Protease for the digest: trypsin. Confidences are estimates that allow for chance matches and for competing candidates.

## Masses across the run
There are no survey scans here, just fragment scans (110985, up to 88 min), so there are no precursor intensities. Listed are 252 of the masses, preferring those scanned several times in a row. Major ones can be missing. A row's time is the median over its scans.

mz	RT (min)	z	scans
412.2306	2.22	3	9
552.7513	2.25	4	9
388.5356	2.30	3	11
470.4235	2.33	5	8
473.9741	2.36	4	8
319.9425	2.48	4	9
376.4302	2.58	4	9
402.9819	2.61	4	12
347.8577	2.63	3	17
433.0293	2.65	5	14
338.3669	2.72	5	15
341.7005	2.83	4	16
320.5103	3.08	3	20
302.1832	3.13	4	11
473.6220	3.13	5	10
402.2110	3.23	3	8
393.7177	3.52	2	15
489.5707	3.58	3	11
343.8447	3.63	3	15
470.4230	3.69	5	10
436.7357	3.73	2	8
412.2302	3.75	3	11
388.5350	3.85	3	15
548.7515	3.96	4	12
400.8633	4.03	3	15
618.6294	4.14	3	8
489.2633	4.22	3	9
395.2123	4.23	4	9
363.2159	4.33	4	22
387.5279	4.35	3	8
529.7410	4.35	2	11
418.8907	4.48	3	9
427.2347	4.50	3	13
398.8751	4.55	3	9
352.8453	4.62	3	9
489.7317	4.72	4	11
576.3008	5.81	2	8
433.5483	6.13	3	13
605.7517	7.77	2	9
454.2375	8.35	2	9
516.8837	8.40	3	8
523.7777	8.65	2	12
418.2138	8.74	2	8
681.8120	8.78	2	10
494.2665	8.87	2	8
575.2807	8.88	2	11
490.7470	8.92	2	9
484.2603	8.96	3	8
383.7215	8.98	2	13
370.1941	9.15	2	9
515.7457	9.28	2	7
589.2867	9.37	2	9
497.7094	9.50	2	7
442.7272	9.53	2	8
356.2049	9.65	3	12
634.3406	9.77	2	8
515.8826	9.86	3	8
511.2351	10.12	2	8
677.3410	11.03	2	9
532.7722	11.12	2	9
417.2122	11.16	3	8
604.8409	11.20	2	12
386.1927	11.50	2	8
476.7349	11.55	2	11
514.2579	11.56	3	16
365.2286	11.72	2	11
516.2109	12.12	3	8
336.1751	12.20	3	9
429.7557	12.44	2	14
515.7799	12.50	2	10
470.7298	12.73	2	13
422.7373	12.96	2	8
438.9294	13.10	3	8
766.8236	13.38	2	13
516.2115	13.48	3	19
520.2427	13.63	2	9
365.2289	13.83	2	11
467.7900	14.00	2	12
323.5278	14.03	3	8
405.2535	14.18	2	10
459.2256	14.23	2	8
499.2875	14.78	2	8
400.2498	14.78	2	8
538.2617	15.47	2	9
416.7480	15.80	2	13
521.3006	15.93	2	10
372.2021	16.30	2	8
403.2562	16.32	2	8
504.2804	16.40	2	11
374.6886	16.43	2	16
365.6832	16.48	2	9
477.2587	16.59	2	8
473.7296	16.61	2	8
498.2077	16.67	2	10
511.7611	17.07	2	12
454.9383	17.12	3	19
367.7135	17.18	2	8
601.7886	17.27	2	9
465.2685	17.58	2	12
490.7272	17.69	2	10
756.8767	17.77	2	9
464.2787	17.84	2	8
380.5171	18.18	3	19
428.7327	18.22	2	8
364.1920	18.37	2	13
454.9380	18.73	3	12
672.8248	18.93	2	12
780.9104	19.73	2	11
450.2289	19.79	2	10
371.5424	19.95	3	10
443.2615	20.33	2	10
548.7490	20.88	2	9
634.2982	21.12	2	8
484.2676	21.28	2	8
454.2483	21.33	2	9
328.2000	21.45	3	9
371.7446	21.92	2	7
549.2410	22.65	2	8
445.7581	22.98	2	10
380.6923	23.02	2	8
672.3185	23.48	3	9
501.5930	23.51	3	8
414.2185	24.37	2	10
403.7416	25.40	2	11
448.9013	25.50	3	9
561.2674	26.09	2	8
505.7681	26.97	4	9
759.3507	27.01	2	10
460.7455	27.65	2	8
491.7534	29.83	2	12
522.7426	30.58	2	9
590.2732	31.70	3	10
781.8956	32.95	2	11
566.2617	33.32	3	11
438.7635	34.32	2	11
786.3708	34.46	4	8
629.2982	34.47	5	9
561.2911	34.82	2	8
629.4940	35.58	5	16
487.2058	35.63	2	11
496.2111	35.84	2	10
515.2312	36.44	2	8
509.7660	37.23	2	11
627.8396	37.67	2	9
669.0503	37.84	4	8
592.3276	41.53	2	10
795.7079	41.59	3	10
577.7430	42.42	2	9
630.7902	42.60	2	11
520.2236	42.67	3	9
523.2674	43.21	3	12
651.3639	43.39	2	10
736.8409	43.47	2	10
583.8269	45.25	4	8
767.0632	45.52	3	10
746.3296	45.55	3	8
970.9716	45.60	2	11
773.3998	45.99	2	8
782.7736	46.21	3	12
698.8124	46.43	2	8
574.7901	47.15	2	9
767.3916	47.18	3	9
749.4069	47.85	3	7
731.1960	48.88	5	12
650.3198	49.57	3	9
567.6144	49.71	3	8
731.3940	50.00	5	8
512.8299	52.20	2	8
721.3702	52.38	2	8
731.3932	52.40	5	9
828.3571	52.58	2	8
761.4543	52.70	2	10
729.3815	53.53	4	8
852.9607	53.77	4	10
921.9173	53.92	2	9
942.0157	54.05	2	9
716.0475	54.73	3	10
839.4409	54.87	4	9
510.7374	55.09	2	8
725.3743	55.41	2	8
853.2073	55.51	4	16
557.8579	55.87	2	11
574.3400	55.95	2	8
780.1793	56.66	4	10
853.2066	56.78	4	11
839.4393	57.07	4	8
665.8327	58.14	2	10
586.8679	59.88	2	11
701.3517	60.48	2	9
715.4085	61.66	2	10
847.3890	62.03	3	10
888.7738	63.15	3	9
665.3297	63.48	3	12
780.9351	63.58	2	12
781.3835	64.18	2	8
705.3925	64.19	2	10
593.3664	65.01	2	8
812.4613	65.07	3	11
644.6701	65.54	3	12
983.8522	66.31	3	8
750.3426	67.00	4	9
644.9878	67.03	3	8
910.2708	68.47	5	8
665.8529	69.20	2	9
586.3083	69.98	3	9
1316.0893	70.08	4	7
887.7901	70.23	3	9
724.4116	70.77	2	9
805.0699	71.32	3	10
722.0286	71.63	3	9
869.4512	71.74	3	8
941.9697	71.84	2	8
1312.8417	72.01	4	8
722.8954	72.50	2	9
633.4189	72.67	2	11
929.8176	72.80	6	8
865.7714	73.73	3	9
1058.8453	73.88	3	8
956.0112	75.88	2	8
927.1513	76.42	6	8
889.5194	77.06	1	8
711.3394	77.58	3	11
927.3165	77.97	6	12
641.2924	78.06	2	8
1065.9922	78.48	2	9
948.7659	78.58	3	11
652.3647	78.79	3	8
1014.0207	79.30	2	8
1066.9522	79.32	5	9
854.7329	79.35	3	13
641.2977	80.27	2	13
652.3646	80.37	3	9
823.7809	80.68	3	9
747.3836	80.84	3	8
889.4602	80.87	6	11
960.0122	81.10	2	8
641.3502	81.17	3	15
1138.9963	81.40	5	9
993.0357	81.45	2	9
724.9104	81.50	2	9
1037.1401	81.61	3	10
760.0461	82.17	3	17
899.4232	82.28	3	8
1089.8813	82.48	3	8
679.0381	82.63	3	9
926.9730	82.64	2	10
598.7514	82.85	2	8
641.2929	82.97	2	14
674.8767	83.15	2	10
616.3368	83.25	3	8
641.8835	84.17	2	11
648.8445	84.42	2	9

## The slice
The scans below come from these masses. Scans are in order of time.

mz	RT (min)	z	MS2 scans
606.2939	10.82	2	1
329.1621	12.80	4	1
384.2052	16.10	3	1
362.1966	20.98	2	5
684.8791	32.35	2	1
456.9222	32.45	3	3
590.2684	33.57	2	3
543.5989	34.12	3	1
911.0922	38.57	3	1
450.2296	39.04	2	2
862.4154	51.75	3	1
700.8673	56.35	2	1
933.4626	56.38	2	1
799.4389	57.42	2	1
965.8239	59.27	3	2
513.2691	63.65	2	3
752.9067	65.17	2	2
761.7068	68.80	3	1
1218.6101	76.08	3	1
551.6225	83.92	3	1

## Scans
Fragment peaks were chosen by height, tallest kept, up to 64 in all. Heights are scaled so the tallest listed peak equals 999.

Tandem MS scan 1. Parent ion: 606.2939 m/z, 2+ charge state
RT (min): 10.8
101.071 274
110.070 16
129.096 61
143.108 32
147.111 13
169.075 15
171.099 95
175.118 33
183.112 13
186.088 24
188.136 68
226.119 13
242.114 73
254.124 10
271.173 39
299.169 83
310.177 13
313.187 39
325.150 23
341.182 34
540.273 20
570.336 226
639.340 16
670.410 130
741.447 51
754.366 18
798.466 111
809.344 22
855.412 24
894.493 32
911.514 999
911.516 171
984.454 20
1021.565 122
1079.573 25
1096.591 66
Match: LNETDVTEYK
Chance of being right: 90%
Alternative assignments: -
Ion assignments: y1 (147.111) | y2 (310.177) | y4 (540.273) | y5 (639.340) | y6 (754.366) | y7 (855.412) | y8 (984.454)

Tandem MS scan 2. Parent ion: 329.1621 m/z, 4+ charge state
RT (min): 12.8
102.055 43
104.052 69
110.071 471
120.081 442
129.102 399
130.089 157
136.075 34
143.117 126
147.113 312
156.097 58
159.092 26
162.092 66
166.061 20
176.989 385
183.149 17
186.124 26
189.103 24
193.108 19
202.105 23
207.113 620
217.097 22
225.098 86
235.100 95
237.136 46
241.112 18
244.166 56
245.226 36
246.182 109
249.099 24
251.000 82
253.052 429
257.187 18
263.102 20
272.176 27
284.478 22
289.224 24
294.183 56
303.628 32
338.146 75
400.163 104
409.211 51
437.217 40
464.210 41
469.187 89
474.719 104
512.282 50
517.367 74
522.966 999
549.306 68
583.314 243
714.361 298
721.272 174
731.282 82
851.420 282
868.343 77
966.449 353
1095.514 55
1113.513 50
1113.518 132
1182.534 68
Match: LSFDHMAEHVK
Chance of being right: 99%
Alternative assignments: -
Ion assignments: y1 (147.113) | y2 (246.182) | y4 (512.282) | y5 (583.314) | y6 (714.361) | y7 (851.420) | y7+++ (284.478) | y8 (966.449) | y9 (1113.513) | y1-H2O (129.102) | y1-NH3 (130.089) | y8-H2O++ (474.719) | y9-H2O (1095.514) | y10-H2O (1182.534) | internal AEH (338.146) | internal FDH (400.163) | internal AEHV (437.217) | internal HMAE (469.187) | immonium E (102.055) | immonium M (104.052) | immonium H (110.071) | immonium F (120.081)

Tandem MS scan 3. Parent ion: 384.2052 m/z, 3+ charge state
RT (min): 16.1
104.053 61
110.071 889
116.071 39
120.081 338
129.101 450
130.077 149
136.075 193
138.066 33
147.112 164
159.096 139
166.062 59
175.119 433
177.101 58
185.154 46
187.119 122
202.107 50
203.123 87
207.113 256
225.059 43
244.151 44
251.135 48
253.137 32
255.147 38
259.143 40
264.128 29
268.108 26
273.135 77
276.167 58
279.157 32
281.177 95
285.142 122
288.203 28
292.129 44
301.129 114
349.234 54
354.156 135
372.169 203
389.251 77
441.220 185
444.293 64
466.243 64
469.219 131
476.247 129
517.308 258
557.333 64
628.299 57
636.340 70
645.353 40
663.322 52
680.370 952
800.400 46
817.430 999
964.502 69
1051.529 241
Match: VSFHYQITR
Chance of being right: 99%
Alternative assignments: -
Ion assignments: y1 (175.119) | y2 (276.167) | y3 (389.251) | y4 (517.308) | y5 (680.370) | y6 (817.430) | y7 (964.502) | y8 (1051.529) | y2-NH3 (259.143) | y6-NH3 (800.400) | internal HY-CO (273.135) | internal YQ (292.129) | internal HY (301.129) | internal SFH-H2O (354.156) | internal SFH (372.169) | immonium H (110.071) | immonium F (120.081) | immonium Y (136.075)

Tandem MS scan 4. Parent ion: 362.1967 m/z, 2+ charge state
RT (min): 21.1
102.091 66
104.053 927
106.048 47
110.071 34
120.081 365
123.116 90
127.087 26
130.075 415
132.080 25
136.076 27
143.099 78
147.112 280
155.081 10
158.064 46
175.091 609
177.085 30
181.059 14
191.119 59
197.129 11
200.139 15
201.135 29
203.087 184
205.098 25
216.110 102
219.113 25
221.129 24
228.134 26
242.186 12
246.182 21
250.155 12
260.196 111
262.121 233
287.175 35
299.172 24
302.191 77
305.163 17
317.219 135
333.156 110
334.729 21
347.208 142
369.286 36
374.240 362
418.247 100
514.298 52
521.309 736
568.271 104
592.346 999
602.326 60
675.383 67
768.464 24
Match: MAFGGLK
Chance of being right: 99%
Alternative assignments: -
Ion assignments: y1 (147.112) | y2 (260.196) | y3 (317.219) | y4 (374.240) | y5 (521.309) | y6 (592.346) | b2 (203.087) | y2-H2O (242.186) | a2 (175.091) | internal AF-CO (191.119) | internal FG (205.098) | internal AF (219.113) | internal GGL (228.134) | internal FGG (262.121) | internal AFGG (333.156) | immonium M (104.053) | immonium F (120.081)

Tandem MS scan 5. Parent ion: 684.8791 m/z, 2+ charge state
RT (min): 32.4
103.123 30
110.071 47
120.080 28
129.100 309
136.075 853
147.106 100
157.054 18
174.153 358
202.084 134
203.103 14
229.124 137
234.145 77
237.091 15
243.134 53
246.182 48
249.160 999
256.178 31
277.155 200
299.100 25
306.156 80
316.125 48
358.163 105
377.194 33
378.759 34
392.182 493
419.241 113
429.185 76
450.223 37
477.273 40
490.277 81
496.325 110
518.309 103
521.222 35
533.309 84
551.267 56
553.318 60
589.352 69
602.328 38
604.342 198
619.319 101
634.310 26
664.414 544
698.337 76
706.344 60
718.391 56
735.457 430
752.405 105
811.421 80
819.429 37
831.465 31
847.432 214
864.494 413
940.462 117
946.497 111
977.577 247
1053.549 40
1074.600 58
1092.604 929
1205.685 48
Match: YIDLEAPAHIVK
Chance of being right: 99%
Alternative assignments: -
Ion assignments: y2 (246.182) | y4 (496.325) | y6 (664.414) | y7 (735.457) | y8 (864.494) | y9 (977.577) | y10 (1092.604) | y11 (1205.685) | b2 (277.155) | b3 (392.182) | b5 (634.310) | y10-H2O (1074.600) | a2 (249.160) | internal LE (243.134) | internal PAH (306.156) | internal DLE (358.163) | internal APAH (377.194) | internal PAHI (419.241) | internal PAHIV (518.309) | immonium H (110.071) | immonium Y (136.075)

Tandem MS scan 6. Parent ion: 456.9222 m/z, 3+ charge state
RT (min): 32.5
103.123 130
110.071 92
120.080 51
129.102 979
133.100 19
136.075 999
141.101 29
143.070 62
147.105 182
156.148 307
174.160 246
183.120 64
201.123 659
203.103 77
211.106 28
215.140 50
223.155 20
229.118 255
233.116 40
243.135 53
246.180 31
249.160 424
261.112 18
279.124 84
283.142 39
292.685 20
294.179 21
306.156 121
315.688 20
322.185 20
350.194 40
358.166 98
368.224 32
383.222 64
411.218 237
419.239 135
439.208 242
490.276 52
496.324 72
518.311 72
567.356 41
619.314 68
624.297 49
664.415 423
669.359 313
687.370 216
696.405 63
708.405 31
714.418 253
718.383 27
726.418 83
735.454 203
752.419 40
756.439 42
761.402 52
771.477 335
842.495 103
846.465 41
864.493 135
The same neutral mass as scan 5, at another charge and at about the same time. Recurring here: that scan's y2, y4, y6, y7 and y8.
Match: YIDLEAPAHIVK
Chance of being right: 99%
Alternative assignments: -
Ion assignments: y2 (246.180) | y4 (496.324) | y5 (567.356) | y6 (664.415) | y7 (735.454) | y7++ (368.224) | y8 (864.493) | y1-H2O (129.102) | a2 (249.160) | internal PAH (306.156) | internal AHI (322.185) | internal PAHI (419.239) | internal PAHIV (518.311) | immonium H (110.071) | immonium Y (136.075)

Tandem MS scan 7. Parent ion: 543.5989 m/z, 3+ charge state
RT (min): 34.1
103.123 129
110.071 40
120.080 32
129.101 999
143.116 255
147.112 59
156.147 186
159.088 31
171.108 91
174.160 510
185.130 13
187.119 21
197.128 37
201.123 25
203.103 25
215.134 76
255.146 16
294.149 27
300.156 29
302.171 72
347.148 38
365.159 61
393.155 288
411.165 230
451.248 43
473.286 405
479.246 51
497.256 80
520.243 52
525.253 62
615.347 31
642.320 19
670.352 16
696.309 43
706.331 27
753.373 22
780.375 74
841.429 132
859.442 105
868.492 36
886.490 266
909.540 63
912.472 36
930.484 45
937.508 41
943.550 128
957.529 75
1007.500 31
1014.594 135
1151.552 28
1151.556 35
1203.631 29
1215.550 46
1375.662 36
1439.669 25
Match: AVEIGSLDHWPEM[Oxidation]K at M+1
Chance of being right: 90%
Alternative assignments: -
Ion assignments: y1 (147.112) | y2 (294.149) | y4 (520.243) | y5 (706.331) | y10 (1215.550) | b3 (300.156) | y1-H2O (129.101) | y8-CH4SO (1007.500) | y10-CH4SO (1151.552) | y12-H2O (1439.669) | a2 (143.116) | immonium H (110.071)

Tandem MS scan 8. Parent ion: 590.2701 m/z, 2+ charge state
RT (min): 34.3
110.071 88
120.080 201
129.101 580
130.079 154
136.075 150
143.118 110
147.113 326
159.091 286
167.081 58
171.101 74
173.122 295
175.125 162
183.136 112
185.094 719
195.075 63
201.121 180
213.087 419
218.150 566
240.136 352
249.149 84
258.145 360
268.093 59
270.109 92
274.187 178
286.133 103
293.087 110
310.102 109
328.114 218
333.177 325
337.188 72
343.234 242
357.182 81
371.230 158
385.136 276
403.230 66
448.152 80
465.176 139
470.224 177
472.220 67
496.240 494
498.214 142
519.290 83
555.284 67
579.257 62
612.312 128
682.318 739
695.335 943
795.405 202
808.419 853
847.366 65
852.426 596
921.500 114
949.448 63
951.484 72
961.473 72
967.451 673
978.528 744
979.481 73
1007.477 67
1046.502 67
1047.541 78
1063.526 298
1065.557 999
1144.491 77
Match: N[Deamidated]PDGMKM[Oxidation]LEK
Chance of being right: 35%
Alternative assignments: something else [65%]
Ion assignments: y1 (147.113) | y6 (795.405) | y7 (852.426) | y8 (967.451) | b2 (213.087) | b3 (328.114) | b4 (385.136) | y1-H2O (129.101) | y2-H2O (258.145) | y3-H2O (371.230) | y8-H2O (949.448) | y9-H2O (1046.502) | b2-H2O (195.075) | b3-H2O (310.102) | a2 (185.094) | internal PDG (270.109)

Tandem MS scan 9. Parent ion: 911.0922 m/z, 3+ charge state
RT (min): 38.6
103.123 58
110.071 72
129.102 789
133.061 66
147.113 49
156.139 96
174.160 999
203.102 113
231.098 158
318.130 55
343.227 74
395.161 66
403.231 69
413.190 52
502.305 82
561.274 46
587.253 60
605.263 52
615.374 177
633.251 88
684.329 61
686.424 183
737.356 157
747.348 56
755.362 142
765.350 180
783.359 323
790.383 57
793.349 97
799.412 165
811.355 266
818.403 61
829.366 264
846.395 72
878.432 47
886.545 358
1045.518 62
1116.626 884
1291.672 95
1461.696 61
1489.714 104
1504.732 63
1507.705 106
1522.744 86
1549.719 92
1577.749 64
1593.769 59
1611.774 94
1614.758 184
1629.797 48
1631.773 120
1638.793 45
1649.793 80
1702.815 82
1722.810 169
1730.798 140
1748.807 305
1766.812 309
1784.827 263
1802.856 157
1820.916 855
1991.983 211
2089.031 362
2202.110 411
Match: none found

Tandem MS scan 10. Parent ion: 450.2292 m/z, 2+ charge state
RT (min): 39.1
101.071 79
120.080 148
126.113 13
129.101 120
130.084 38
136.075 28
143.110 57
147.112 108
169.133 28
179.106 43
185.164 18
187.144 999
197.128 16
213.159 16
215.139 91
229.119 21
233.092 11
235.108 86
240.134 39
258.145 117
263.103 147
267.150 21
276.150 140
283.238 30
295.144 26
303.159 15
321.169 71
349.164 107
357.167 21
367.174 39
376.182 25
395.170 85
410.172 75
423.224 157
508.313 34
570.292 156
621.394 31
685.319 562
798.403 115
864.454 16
Match: TLDFFEK
Chance of being right: 99%
Alternative assignments: -
Ion assignments: y1 (147.112) | y3 (423.224) | y4 (570.292) | y5 (685.319) | y6 (798.403) | b2 (215.139) | y1-H2O (129.101) | y1-NH3 (130.084) | y2-H2O (258.145) | b2-H2O (197.128) | a2 (187.144) | internal LD (229.119) | internal DF-CO (235.108) | internal DF (263.103) | internal FF-CO (267.150) | internal FF (295.144) | internal DFF (410.172) | immonium F (120.080)

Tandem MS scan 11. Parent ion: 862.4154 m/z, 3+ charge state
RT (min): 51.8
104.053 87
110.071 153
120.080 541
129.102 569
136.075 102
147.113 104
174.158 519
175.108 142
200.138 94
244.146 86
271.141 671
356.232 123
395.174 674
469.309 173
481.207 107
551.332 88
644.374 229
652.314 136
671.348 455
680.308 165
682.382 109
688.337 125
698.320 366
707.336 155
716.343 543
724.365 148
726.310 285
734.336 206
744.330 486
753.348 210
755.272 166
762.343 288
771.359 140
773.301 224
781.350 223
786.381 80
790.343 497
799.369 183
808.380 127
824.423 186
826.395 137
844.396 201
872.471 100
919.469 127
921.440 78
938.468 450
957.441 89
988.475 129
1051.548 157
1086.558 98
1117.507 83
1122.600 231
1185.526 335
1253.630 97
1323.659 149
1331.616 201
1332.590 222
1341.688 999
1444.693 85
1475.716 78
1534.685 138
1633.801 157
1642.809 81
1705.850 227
Match: DSEFVEHLNNFMAINSADHIGPK
Chance of being right: 90%
Alternative assignments: -
Ion assignments: y1 (147.113) | y5 (551.332) | y8 (824.423) | y9 (938.468) | y10 (1051.548) | y11 (1122.600) | y12 (1253.630) | b8 (957.441) | b10 (1185.526) | b11 (1332.590) | b13 (1534.685) | y1-H2O (129.102) | y9-NH3 (921.440) | immonium M (104.053) | immonium H (110.071) | immonium F (120.080)

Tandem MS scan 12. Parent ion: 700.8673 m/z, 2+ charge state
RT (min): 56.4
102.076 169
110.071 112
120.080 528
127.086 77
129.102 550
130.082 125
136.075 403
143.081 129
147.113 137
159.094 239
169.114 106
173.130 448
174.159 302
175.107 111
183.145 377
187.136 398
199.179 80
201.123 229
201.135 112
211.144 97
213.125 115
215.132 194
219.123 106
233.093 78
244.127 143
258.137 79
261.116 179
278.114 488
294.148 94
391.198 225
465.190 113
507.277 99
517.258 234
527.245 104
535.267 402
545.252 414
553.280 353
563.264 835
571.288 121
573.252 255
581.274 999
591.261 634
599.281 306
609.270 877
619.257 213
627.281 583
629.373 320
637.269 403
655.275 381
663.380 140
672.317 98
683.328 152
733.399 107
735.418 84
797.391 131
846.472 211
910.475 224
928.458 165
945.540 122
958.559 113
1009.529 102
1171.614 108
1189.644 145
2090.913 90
Match: YNLVLFQIDM[Oxidation]K at M+1
Chance of being right: 80%
Alternative assignments: something else [20%]
Ion assignments: y1 (147.113) | y2 (294.148) | y6 (797.391) | y7 (910.475) | y8 (1009.529) | b2 (278.114) | b3 (391.198) | y1-H2O (129.102) | y7-CH4SO (846.472) | y8-CH4SO (945.540) | b6-NH3 (733.399) | immonium F (120.080) | immonium Y (136.075)

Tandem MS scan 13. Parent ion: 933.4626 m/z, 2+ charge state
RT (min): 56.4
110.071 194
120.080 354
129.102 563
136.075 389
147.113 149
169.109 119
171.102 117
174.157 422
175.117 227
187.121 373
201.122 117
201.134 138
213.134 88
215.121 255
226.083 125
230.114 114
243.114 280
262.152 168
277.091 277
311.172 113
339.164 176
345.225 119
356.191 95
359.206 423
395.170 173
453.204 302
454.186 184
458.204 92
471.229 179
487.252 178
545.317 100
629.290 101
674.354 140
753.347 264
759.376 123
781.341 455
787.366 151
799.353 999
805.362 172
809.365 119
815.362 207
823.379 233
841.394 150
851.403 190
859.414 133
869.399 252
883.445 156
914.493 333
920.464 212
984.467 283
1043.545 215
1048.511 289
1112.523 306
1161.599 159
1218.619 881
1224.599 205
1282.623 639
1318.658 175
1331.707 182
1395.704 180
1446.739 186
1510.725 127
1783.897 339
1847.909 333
Match: QNLDIGLQYM[Oxidation]EAWLR
Chance of being right: 99%
Alternative assignments: -
Ion assignments: y1 (175.117) | y4 (545.317) | y5 (674.354) | y7 (984.467) | y8 (1112.523) | y10 (1282.623) | y11 (1395.704) | y12 (1510.725) | b3 (356.191) | b4 (471.229) | y7-CH4SO (920.464) | y8-CH4SO (1048.511) | y9-CH4SO (1161.599) | y10-CH4SO (1218.619) | y11-CH4SO (1331.707) | y12-CH4SO (1446.739) | b2-NH3 (226.083) | b3-NH3 (339.164) | b4-H2O (453.204) | b4-NH3 (454.186) | immonium Y (136.075)

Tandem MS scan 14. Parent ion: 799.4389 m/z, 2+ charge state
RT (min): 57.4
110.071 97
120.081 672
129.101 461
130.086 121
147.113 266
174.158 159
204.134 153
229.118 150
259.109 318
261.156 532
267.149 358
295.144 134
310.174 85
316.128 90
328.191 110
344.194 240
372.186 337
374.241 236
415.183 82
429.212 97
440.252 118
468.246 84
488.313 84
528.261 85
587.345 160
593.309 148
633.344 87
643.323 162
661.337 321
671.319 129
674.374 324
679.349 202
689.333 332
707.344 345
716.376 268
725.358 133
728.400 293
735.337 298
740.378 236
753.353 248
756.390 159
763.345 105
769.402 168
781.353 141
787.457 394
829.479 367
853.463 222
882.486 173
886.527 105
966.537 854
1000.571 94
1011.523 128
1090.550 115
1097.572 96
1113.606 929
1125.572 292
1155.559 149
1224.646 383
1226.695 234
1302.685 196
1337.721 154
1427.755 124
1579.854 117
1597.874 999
Match: GSNLLFHLENVLGGK
Chance of being right: 99%
Alternative assignments: -
Ion assignments: y1 (147.113) | y2 (204.134) | y3 (261.156) | y4 (374.241) | y6 (587.345) | y8 (829.479) | y9 (966.537) | y10 (1113.606) | y11 (1226.695) | b4 (372.186) | b7 (769.402) | b8 (882.486) | b9 (1011.523) | b10 (1125.572) | b11 (1224.646) | b12 (1337.721) | y1-H2O (129.101) | y1-NH3 (130.086) | b5-NH3 (468.246) | a4 (344.194) | a10 (1097.572) | parent (1597.874) | immonium H (110.071) | immonium F (120.081)

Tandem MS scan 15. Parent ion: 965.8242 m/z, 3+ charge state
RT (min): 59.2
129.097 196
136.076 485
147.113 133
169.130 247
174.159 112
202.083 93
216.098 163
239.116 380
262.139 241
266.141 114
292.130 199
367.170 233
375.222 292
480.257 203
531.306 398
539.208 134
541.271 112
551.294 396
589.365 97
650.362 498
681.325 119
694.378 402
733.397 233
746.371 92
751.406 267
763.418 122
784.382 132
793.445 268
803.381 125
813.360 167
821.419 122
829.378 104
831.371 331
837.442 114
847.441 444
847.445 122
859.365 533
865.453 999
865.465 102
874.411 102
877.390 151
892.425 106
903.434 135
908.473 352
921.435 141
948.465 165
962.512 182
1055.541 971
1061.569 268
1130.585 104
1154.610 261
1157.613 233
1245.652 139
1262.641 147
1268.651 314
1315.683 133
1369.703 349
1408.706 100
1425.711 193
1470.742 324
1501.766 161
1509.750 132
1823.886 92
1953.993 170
Match: THQLAVTNPVSNYTTNVFDVYGVIDK
Chance of being right: 99%
Alternative assignments: -
Ion assignments: y1 (147.113) | y2 (262.139) | y3 (375.222) | y6 (694.378) | y7 (793.445) | y8 (908.473) | y9 (1055.541) | y10 (1154.610) | y11 (1268.651) | y12 (1369.703) | y13 (1470.742) | b2 (239.116) | b3 (367.170) | b4 (480.257) | b5 (551.294) | b6 (650.362) | b7 (751.406) | b8 (865.453) | b9 (962.512) | b10 (1061.569) | b12 (1262.641) | b13 (1425.711) | b7-H2O (733.397) | b8-H2O (847.441) | b11-H2O (1130.585) | b17-NH3 (1823.886) | internal SN (202.083) | internal TN (216.098) | immonium Y (136.076)

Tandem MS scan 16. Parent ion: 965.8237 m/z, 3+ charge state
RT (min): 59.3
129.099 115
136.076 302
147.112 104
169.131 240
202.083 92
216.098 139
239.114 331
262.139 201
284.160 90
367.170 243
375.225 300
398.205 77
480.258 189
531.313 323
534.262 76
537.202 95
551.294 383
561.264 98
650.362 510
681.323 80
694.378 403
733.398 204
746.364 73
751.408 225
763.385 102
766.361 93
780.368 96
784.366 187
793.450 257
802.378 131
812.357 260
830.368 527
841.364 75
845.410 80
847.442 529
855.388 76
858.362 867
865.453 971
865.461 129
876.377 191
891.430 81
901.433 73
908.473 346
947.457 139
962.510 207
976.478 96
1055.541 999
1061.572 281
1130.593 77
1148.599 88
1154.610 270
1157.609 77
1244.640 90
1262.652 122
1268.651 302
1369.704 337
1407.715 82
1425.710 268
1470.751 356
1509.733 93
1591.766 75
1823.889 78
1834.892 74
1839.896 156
Same precursor as scan 15 and at about the same time. Recurring here: scan 15's y6, y7, y8, y9, y10, y11, y12 and y13.
Match: THQLAVTNPVSNYTTNVFDVYGVIDK
Chance of being right: 99%
Alternative assignments: -
Ion assignments: y1 (147.112) | y2 (262.139) | y3 (375.225) | y5 (531.313) | y6 (694.378) | y7 (793.450) | y8 (908.473) | y9 (1055.541) | y10 (1154.610) | y11 (1268.651) | y12 (1369.704) | y13 (1470.751) | y16 (1834.892) | b2 (239.114) | b3 (367.170) | b4 (480.258) | b5 (551.294) | b6 (650.362) | b7 (751.408) | b8 (865.453) | b9 (962.510) | b10 (1061.572) | b11 (1148.599) | b12 (1262.652) | b13 (1425.710) | b5-NH3 (534.262) | b7-H2O (733.398) | b8-H2O (847.442) | b11-H2O (1130.593) | b12-H2O (1244.640) | b13-H2O (1407.715) | b14-NH3 (1509.733) | b17-NH3 (1823.889) | internal SN (202.083) | internal TN (216.098) | internal PVS (284.160) | internal NPVS (398.205) | internal PVSNY (561.264) | immonium Y (136.076)

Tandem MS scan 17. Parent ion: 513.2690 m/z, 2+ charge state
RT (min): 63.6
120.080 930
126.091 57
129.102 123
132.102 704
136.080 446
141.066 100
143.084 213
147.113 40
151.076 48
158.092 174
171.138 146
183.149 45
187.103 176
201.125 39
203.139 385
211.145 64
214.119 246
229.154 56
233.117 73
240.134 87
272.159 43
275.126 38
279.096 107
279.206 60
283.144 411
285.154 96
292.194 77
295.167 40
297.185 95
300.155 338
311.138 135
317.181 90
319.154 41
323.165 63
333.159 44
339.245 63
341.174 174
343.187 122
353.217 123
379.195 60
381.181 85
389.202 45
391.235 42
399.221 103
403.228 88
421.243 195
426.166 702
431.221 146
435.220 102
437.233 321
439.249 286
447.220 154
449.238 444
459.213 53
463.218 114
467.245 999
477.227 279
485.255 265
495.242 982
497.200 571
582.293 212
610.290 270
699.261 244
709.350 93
Match: FYDAIVNAL
Chance of being right: 99%
Alternative assignments: -
Ion assignments: y1 (132.102) | y2 (203.139) | y3 (317.181) | b2 (311.138) | b3 (426.166) | b4 (497.200) | b5 (610.290) | b6 (709.350) | y3-NH3 (300.155) | y4-NH3 (399.221) | a2 (283.144) | a5 (582.293) | internal VNA (285.154) | internal YDAI (463.218) | immonium F (120.080)

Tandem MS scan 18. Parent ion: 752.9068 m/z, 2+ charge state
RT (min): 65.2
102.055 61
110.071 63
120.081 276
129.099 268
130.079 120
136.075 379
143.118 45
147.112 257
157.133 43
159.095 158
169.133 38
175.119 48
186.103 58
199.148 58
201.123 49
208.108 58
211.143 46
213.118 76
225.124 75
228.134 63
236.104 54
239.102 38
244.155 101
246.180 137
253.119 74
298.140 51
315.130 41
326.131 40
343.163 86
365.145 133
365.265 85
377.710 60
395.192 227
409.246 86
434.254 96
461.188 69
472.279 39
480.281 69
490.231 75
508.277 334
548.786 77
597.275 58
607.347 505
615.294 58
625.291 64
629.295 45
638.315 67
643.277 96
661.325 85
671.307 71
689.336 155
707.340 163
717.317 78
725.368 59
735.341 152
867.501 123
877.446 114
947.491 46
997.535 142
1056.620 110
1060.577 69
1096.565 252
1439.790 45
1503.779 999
Match: no confident match

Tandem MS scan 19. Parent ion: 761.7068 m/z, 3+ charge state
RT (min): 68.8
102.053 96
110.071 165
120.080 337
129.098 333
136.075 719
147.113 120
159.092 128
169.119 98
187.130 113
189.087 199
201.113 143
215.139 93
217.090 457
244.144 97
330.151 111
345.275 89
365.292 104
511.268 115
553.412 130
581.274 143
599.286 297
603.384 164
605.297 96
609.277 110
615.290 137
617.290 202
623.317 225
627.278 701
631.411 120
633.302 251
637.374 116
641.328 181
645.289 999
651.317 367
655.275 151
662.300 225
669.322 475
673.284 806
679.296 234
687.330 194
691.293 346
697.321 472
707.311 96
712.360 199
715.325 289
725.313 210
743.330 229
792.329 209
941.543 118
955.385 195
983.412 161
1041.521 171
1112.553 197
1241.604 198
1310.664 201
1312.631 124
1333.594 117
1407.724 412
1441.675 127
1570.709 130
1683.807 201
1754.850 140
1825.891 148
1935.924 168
Match: SEIQAALEEAEASLEHEEGKI
Chance of being right: 75%
Alternative assignments: SELQAALEEAEASLEHEEGKI [15%]
Mass alone cannot separate the I and L versions.
Ion assignments (best match): y6 (712.360) | y9 (1041.521) | y10 (1112.553) | y11 (1241.604) | y12 (1312.631) | y13 (1441.675) | y14 (1570.709) | y15 (1683.807) | y16 (1754.850) | y17 (1825.891) | y18-H2O (1935.924) | a2 (189.087) | immonium E (102.053) | immonium H (110.071)

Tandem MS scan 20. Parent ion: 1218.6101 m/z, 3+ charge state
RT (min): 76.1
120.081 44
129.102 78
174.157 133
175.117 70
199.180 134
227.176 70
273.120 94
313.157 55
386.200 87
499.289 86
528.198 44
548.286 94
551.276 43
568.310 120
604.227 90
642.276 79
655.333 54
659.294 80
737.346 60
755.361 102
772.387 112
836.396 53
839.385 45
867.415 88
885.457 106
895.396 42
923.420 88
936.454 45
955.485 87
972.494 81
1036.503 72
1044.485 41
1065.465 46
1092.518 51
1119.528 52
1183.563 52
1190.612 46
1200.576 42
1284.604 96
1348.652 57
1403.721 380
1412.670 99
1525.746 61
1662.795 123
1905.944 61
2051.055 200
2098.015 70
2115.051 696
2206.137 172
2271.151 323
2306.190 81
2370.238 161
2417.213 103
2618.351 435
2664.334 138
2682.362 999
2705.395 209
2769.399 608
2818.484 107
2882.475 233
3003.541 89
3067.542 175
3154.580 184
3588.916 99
Match: LISNASGELSPSQVGVPIIEHLQTM[Oxidation]LSSSNPFER
Chance of being right: 90%
Alternative assignments: -
Ion assignments: y1 (175.117) | y4 (548.286) | y7 (836.396) | y8 (923.420) | y9 (1036.503) | y10 (1183.563) | y11 (1284.604) | y12 (1412.670) | y13 (1525.746) | y14 (1662.795) | y18 (2115.051) | y20 (2271.151) | y24 (2682.362) | y25 (2769.399) | y26 (2882.475) | b2 (227.176) | b5 (499.289) | b8 (772.387) | b9 (885.457) | b10 (972.494) | b23 (2370.238) | b25 (2618.351) | b27 (2818.484) | y12-CH4SO (1348.652) | y18-CH4SO (2051.055) | y18-NH3 (2098.015) | y24-H2O (2664.334) | y25-CH4SO (2705.395) | b6-H2O (568.310) | b8-NH3 (755.361) | b10-NH3 (955.485) | a2 (199.180) | internal SNA (273.120) | immonium F (120.081)

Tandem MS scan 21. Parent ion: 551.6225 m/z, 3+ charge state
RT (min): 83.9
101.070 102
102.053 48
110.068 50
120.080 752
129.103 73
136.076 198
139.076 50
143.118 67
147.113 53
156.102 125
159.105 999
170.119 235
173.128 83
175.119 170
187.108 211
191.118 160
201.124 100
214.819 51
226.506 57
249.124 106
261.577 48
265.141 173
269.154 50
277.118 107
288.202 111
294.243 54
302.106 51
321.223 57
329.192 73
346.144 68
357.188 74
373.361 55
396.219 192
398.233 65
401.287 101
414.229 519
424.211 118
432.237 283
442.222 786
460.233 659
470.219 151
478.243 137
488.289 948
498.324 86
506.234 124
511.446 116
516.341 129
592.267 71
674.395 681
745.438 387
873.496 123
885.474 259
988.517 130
Match: SVFESLDQAWSLLR at M+2
Chance of being right: 99%
Alternative assignments: -
Ion assignments: y1 (175.119) | y2 (288.202) | y3 (401.287) | y5 (674.395) | y6 (745.438) | y7 (873.496) | y8 (988.517) | b2 (187.108) | y5-NH3++ (329.192) | immonium Q (101.070) | immonium F (120.080)

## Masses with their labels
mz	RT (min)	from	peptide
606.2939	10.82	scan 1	LNETDVTEYK
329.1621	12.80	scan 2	LSFDHMAEHVK
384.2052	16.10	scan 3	VSFHYQITR
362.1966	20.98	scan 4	MAFGGLK
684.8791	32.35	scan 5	YIDLEAPAHIVK
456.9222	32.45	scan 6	YIDLEAPAHIVK
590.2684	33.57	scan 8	N[Deamidated]PDGMKM[Oxidation]LEK (only a guess)
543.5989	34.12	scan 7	AVEIGSLDHWPEM[Oxidation]K at M+1
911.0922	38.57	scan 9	unknown
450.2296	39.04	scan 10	TLDFFEK
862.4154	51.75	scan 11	DSEFVEHLNNFMAINSADHIGPK
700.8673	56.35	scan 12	YNLVLFQIDM[Oxidation]K at M+1 (uncertain)
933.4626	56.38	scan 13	QNLDIGLQYM[Oxidation]EAWLR
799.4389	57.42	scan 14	GSNLLFHLENVLGGK
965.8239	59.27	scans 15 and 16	THQLAVTNPVSNYTTNVFDVYGVIDK
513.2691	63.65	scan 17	FYDAIVNAL
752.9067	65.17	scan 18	unknown
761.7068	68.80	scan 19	SEIQAALEEAEASLEHEEGKI (I or L uncertain)
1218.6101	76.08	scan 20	LISNASGELSPSQVGVPIIEHLQTM[Oxidation]LSSSNPFER
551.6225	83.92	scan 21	SVFESLDQAWSLLR at M+2